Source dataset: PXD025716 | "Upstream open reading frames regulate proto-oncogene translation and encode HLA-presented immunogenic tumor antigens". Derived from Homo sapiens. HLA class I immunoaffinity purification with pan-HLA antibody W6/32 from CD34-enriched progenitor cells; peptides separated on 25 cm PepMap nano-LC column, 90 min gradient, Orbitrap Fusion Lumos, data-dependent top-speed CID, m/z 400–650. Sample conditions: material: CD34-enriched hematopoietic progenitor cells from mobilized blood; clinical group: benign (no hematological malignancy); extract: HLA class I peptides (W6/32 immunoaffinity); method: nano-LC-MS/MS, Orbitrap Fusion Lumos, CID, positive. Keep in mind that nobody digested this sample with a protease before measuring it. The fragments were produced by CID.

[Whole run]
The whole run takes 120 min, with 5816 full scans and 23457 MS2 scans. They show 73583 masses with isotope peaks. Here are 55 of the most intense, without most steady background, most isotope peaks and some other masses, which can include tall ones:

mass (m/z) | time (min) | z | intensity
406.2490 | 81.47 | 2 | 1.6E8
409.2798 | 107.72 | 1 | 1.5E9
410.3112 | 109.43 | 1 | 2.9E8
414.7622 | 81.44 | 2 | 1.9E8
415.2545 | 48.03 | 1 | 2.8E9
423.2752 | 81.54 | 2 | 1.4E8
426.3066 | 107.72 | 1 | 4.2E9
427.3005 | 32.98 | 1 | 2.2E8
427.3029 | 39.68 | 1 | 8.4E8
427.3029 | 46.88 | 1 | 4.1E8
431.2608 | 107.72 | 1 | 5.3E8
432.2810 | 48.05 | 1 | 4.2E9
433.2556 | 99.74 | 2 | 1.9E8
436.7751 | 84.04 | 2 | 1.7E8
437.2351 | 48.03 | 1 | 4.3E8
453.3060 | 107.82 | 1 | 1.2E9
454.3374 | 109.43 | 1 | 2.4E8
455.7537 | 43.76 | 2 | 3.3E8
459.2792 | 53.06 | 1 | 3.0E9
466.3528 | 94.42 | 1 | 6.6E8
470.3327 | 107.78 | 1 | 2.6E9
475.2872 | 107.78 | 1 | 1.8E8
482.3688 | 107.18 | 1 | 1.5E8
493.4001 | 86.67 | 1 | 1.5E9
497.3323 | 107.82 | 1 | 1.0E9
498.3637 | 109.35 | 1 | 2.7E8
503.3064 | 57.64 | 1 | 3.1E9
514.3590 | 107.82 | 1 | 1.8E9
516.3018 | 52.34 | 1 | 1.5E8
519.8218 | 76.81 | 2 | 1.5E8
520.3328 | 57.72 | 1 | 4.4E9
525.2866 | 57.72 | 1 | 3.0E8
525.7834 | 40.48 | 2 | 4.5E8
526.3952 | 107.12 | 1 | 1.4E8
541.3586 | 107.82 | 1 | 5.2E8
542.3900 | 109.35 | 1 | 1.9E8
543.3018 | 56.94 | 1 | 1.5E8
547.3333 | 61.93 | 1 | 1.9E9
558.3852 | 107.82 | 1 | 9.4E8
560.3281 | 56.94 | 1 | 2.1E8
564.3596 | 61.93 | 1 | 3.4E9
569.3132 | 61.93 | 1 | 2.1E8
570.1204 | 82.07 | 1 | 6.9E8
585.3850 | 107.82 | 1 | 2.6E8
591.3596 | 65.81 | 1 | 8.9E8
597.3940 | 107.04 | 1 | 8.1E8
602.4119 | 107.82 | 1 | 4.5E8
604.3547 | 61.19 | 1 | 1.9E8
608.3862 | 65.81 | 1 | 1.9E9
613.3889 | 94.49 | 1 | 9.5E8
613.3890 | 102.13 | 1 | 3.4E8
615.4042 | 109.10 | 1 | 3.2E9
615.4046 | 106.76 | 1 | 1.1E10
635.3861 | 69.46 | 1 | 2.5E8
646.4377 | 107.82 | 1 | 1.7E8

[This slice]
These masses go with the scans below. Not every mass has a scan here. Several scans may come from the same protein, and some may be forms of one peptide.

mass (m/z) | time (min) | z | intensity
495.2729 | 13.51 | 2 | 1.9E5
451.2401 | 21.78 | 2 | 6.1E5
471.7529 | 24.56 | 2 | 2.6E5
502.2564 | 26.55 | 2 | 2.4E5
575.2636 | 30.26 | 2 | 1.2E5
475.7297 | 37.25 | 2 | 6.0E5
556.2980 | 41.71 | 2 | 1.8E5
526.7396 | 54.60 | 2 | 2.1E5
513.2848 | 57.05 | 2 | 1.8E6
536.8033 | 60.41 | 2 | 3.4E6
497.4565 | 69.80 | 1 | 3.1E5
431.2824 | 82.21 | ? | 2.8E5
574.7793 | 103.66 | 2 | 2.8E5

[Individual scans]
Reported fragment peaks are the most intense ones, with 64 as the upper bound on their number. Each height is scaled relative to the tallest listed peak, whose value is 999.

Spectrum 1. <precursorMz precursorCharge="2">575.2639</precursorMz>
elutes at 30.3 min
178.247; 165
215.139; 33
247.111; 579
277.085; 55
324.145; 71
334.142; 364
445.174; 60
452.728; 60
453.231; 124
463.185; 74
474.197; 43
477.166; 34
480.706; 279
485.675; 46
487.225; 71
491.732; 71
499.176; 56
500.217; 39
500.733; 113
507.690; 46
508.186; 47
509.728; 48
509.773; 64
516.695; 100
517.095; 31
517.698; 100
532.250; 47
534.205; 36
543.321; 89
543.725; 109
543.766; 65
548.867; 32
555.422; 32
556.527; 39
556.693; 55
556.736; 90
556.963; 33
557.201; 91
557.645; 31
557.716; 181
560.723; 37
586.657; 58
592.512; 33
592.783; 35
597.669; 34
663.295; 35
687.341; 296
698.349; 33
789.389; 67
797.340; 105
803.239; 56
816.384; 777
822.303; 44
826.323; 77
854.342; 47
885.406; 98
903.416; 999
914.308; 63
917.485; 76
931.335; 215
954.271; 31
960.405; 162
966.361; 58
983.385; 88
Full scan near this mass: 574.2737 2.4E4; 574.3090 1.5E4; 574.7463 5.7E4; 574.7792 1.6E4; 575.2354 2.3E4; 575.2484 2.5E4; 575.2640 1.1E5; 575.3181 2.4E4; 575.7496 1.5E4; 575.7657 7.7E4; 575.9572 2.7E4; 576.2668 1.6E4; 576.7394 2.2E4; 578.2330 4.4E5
ID: SRNESLESPM (99%)
From: Starch-binding domain-containing protein 1 (STBD1, O95210)
Labelled peaks:
y2 247.111
y3 334.142
y4 463.185
y6 663.295
b4 487.225
b6 687.341
b7 816.384
b8 903.416
b9^2+ 500.733
y4-H2O 445.174
b8-H2O 885.406
b9-H2O^2+ 491.732

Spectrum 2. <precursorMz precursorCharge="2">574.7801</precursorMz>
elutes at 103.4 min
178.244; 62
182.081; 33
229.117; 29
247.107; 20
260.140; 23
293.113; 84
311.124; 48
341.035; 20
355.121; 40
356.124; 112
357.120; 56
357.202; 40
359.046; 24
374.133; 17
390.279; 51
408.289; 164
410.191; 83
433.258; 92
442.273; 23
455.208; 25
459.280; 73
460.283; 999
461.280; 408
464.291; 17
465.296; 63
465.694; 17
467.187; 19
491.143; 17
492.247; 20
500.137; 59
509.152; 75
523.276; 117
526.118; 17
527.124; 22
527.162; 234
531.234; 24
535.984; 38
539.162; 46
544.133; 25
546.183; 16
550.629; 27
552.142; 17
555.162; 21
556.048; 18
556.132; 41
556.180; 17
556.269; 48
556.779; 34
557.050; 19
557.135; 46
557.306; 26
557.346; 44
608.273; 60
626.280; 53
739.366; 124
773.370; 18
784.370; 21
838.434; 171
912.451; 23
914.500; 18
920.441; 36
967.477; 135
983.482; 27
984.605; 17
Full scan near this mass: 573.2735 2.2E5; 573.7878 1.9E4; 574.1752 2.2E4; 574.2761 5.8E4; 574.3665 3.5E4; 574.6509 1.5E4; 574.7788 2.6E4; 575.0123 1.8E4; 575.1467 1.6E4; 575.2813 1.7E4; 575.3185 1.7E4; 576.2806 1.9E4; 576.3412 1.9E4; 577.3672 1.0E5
ID: DIFSYLVEY (99%)
From: Serine/threonine-protein phosphatase 4 regulatory subunit 3A (PPP4R3A, Q6IN85)
Labelled peaks:
y1 182.081
y2 311.124
y3 410.191
y4 523.276
y6 773.370
y7 920.441
b2 229.117
b5 626.280
b6 739.366
b7 838.434
b8 967.477
y2-H2O 293.113
b5-H2O 608.273

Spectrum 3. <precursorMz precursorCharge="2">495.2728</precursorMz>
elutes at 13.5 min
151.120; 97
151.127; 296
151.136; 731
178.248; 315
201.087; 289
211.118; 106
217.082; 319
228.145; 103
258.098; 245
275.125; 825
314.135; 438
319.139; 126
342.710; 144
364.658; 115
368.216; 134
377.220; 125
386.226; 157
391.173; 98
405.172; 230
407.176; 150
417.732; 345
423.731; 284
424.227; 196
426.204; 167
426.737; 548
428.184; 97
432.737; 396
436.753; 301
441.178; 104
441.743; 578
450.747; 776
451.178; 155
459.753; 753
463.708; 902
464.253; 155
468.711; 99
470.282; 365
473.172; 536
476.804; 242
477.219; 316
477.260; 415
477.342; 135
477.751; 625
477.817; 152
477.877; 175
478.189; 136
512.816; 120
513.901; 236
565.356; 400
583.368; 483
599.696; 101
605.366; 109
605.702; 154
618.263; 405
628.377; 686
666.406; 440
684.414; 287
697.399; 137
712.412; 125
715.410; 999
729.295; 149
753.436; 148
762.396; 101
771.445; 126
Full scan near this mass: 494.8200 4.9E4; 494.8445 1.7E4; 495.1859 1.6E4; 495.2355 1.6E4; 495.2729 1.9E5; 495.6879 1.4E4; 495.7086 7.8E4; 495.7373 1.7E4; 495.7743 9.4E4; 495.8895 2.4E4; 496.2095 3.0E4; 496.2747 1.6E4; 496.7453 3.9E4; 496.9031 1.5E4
ID: ARNKLTSEA (99%)
From: Myeloid cell nuclear differentiation antigen (MNDA, P41218)
Labelled peaks:
y4 407.176
y7 762.396
y8^2+ 459.753
b2 228.145
b4 470.282
b5 583.368
b6 684.414
b6^2+ 342.710
b7 771.445
b7^2+ 386.226
b8^2+ 450.747
y2-H2O 201.087
b2-NH3 211.118
b5-H2O 565.356
b6-H2O 666.406
b7-H2O 753.436
b7-H2O^2+ 377.220
b8-H2O^2+ 441.743

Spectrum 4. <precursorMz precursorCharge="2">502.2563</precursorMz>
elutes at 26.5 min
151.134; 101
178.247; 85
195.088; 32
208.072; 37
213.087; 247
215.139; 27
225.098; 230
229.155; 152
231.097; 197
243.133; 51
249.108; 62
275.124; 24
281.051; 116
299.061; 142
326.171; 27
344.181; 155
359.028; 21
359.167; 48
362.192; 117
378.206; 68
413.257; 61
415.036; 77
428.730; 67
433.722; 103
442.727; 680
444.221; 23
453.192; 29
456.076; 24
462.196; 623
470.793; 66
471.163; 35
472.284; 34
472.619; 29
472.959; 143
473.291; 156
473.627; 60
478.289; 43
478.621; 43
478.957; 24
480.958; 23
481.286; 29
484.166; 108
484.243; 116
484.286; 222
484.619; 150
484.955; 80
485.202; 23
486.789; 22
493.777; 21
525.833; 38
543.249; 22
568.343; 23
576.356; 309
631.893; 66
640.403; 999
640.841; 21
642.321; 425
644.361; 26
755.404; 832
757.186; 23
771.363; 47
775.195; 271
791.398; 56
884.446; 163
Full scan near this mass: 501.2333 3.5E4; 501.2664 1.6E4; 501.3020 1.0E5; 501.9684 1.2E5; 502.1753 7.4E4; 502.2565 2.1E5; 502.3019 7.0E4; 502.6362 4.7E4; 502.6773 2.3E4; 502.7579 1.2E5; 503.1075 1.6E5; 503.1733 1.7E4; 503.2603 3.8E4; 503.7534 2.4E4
ID: SRDPSVIET (99%)
From: Glycoprotein endo-alpha-1,2-mannosidase (MANEA, Q5SRI9)
Labelled peaks:
y2 249.108
y3 362.192
b3 359.167
b5 543.249
b6 642.321
b7 755.404
b7^2+ 378.206
b8 884.446
b8^2+ 442.727
y2-H2O 231.097
y3-H2O 344.181
b8-H2O^2+ 433.722

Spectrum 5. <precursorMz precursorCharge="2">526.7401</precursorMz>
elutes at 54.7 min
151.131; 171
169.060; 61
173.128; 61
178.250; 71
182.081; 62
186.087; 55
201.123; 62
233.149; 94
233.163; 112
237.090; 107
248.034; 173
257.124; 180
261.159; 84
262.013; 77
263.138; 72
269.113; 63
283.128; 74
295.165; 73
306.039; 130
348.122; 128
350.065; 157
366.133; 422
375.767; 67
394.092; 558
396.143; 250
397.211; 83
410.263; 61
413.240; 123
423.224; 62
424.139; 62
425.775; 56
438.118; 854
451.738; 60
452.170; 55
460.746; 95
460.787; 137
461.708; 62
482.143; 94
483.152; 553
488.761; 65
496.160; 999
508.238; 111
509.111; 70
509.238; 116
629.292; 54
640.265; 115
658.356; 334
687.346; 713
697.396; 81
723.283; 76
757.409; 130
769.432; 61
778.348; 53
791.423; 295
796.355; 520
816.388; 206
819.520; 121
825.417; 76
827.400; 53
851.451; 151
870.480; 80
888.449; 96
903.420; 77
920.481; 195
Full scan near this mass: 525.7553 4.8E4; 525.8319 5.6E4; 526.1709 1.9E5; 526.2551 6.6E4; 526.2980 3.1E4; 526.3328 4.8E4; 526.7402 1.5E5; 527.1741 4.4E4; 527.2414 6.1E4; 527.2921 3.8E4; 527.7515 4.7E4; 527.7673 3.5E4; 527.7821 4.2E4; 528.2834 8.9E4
ID: NAAPYGIESM (99%)
From: Tyrosine-protein phosphatase non-receptor type 1 (PTPN1, P18031)
Labelled peaks:
y2 237.090
y3 366.133
y7 796.355
b2 186.087
b3 257.124
b7 687.346
b8 816.388
b9 903.420
y3-H2O 348.122
y7-H2O 778.348
b2-NH3 169.060

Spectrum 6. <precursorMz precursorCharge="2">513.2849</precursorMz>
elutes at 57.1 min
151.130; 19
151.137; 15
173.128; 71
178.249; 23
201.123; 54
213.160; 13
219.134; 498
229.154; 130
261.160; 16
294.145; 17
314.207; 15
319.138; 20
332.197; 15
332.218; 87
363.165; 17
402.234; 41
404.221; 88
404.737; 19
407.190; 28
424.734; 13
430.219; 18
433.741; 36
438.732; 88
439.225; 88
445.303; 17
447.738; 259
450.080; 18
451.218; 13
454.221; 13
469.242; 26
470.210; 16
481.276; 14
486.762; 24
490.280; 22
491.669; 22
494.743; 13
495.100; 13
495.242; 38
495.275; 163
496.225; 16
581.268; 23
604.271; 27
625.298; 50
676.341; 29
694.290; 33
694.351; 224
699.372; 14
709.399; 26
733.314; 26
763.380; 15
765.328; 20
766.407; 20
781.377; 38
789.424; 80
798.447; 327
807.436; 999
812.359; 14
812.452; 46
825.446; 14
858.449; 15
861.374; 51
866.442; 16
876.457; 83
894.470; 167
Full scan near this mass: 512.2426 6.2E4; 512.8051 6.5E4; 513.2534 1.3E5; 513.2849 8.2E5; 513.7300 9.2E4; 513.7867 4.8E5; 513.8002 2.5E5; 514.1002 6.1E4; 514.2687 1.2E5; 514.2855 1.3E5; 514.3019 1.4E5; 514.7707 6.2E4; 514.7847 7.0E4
ID: EHISNIISL (99%)
From: NFX1-type zinc finger-containing protein 1 (ZNFX1, Q9P2E3)
Labelled peaks:
y2 219.134
y3 332.218
y4 445.303
b5 581.268
b6 694.351
b7 807.436
b7^2+ 404.221
b8 894.470
b8^2+ 447.738
y2-H2O 201.123
y3-H2O 314.207
b6-H2O 676.341
b7-H2O 789.424
b8-H2O 876.457
b8-H2O^2+ 438.732
b8-NH3^2+ 439.225

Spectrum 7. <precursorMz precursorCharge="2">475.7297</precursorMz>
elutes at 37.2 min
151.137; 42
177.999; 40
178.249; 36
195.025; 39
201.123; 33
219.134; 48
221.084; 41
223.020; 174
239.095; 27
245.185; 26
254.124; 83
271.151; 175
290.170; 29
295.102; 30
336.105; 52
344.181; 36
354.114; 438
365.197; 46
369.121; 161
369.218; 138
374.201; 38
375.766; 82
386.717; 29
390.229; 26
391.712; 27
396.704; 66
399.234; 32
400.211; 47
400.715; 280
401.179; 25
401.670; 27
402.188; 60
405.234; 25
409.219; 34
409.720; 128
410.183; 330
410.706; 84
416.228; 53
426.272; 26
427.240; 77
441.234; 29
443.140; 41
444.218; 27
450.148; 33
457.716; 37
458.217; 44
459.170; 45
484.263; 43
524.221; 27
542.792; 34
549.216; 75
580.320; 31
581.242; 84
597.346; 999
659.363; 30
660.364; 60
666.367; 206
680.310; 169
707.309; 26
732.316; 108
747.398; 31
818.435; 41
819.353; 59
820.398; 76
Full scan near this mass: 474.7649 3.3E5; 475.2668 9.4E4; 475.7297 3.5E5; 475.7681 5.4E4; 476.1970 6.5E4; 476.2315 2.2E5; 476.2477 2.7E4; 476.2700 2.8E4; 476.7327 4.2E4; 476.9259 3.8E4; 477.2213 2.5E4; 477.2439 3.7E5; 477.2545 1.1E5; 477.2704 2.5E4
ID: RNVGMACSI (98%)
From: C3a anaphylatoxin chemotactic receptor (C3AR1, Q16581)
Labelled peaks:
y2 219.134
y5 524.221
y6 581.242
y7 680.310
b2 271.151
b4 427.240
b8 819.353
b8^2+ 410.183
y2-H2O 201.123
b2-NH3 254.124
b8-H2O^2+ 401.179
b8-NH3^2+ 401.670

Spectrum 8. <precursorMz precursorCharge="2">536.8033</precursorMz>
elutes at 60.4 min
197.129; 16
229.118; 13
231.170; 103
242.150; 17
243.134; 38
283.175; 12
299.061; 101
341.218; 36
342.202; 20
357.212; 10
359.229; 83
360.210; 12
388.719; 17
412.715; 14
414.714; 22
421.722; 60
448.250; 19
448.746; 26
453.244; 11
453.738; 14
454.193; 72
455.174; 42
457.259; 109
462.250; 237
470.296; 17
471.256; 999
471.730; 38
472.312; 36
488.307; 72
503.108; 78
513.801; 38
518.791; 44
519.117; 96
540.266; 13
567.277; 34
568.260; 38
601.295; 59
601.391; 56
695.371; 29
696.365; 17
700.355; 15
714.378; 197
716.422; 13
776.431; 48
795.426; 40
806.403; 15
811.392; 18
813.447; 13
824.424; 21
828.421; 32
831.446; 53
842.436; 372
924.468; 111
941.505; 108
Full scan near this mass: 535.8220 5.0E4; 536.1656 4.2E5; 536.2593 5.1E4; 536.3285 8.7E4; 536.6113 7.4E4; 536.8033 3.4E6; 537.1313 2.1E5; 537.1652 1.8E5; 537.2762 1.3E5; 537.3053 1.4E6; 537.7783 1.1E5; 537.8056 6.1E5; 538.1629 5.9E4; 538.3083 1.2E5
ID: GLAQGSSIQVI (45%); SRDELLQVL (45%)
From: Protein NLRC5 (NLRC5, Q86WI3), if the peptide is right
Labelled peaks, taking the likeliest candidate:
y2 231.170
y3 359.229
y4 472.312
b3 242.150
b7 601.295
b8 714.378
b9 842.436
b10 941.505
y3-H2O 341.218
y3-NH3 342.202
y8-H2O 813.447
b8-H2O 696.365
b9-H2O 824.424
Probably co-isolated: QLDDLKVEL (2+), giving y3 360.210, y4 488.307, y5 601.391, y6 716.422, y7 831.446

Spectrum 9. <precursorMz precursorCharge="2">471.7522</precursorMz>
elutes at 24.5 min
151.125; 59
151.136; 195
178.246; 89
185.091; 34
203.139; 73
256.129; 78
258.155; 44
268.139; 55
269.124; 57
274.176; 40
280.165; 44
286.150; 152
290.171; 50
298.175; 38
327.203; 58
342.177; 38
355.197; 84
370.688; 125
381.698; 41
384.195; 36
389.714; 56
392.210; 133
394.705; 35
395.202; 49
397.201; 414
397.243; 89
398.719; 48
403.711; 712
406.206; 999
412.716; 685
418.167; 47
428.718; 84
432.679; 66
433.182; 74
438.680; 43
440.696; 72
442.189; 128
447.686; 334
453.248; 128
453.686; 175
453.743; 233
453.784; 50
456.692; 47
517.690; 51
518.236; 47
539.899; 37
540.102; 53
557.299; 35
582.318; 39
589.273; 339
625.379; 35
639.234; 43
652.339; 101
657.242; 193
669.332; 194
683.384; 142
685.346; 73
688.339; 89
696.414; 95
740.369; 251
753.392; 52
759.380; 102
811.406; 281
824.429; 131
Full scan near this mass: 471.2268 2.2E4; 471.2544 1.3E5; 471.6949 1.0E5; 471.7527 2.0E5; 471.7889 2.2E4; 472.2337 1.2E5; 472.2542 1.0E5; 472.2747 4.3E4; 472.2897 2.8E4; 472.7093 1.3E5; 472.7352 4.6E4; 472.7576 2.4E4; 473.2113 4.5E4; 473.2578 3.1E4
ID: TRAGPGEAAL (98%)
From: WASP homolog-associated protein with actin, membranes and microtubules (WHAMM, Q8TF30)
Labelled peaks:
y2 203.139
y3 274.176
y6 557.299
y8 685.346
b2 258.155
b7 669.332
b8 740.369
b8^2+ 370.688
b9 811.406
b9^2+ 406.206
y9-NH3 824.429
y9-NH3^2+ 412.716
b9-H2O^2+ 397.201
Probably co-isolated: THITAQTAV (2+), giving y3 290.171, b4 453.248, b6 652.339, b7 753.392

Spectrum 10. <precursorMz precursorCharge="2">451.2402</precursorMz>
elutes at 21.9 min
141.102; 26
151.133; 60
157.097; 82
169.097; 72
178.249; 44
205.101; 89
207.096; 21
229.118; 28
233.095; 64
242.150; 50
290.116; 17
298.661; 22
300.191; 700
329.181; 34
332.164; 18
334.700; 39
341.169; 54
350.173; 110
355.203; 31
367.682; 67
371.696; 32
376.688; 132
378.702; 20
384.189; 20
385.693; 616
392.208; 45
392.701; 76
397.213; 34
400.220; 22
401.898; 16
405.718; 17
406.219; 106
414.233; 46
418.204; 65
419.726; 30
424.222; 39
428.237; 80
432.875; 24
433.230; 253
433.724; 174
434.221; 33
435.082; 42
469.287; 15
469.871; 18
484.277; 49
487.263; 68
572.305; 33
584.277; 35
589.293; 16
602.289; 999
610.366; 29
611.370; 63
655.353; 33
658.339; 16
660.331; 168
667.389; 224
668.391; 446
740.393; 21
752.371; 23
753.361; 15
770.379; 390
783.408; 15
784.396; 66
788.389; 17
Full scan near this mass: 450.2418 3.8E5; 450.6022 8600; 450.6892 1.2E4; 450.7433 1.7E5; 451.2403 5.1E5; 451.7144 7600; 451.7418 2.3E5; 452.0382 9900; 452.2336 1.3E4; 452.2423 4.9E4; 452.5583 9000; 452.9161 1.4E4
ID: SRSSPSPAL (99%)
From: Synergin gamma (SYNRG, Q9UMZ2)
Labelled peaks:
y3 300.191
y5 484.277
y7 658.339
b4 418.204
b6 602.289
b7^2+ 350.173
b8 770.379
b8^2+ 385.693
b6-H2O 584.277
b7-H2O^2+ 341.169
b8-H2O 752.371
b8-H2O^2+ 376.688
internal-PA-CO 141.102
internal-PA 169.097

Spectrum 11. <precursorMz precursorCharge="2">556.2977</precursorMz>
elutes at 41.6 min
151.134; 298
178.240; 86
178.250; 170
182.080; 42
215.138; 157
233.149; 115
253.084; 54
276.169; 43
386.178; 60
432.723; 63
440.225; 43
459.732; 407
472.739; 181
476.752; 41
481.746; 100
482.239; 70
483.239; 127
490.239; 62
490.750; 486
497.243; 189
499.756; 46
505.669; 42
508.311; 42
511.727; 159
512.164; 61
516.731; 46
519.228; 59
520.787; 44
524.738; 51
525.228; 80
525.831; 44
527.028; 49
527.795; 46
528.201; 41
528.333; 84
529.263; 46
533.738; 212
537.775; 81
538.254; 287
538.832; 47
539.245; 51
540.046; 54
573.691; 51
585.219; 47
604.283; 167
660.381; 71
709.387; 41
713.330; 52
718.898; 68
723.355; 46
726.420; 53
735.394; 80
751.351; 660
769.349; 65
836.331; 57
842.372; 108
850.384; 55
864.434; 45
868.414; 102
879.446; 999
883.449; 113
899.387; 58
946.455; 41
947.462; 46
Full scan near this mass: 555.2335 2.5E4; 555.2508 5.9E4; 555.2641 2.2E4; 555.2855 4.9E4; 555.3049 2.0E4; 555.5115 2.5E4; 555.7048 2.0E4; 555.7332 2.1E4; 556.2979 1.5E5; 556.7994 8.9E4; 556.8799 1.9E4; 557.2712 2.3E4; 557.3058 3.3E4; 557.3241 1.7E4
ID: NRDAFFKTL (99%)
From: Serine/threonine-protein phosphatase 4 regulatory subunit 3A (PPP4R3A, Q6IN85) (or a close relative)
Labelled peaks:
y2 233.149
y4 508.311
y6 726.420
b3 386.178
b5 604.283
b6 751.351
b7 879.446
b7^2+ 440.225
b8^2+ 490.750
y2-H2O 215.138
y6-NH3 709.387
b8-H2O^2+ 481.746
b8-NH3^2+ 482.239
a6 723.355
internal-RDAF 490.239

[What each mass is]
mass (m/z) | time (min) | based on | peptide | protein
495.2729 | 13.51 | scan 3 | ARNKLTSEA | MNDA
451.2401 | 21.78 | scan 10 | SRSSPSPAL | SYNRG
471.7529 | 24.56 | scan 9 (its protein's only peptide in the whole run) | TRAGPGEAAL | WHAMM (rests on one peptide)
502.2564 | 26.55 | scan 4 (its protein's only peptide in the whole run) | SRDPSVIET | MANEA (rests on one peptide)
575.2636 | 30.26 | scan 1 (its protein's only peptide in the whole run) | SRNESLESPM | STBD1 (rests on one peptide)
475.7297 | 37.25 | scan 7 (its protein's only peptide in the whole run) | RNVGMACSI | C3AR1 (rests on one peptide)
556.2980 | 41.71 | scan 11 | NRDAFFKTL | PPP4R3A (or a close relative)
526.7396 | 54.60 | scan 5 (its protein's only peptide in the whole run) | NAAPYGIESM | PTPN1 (rests on one peptide)
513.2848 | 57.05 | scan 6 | EHISNIISL | ZNFX1
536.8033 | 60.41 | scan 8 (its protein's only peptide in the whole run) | GLAQGSSIQVI (only a guess) | NLRC5, if the peptide is right (rests on one peptide)
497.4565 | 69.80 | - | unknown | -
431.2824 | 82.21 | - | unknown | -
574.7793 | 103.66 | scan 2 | DIFSYLVEY | PPP4R3A

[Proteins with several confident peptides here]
- Scans 2 and 11: 2 peptides of Serine/threonine-protein phosphatase 4 regulatory subunit 3A (PPP4R3A, Q6IN85). These scans cover residues 349-357 and 383-391 of its 833 residues. 1 of the peptides could also come from a close relative.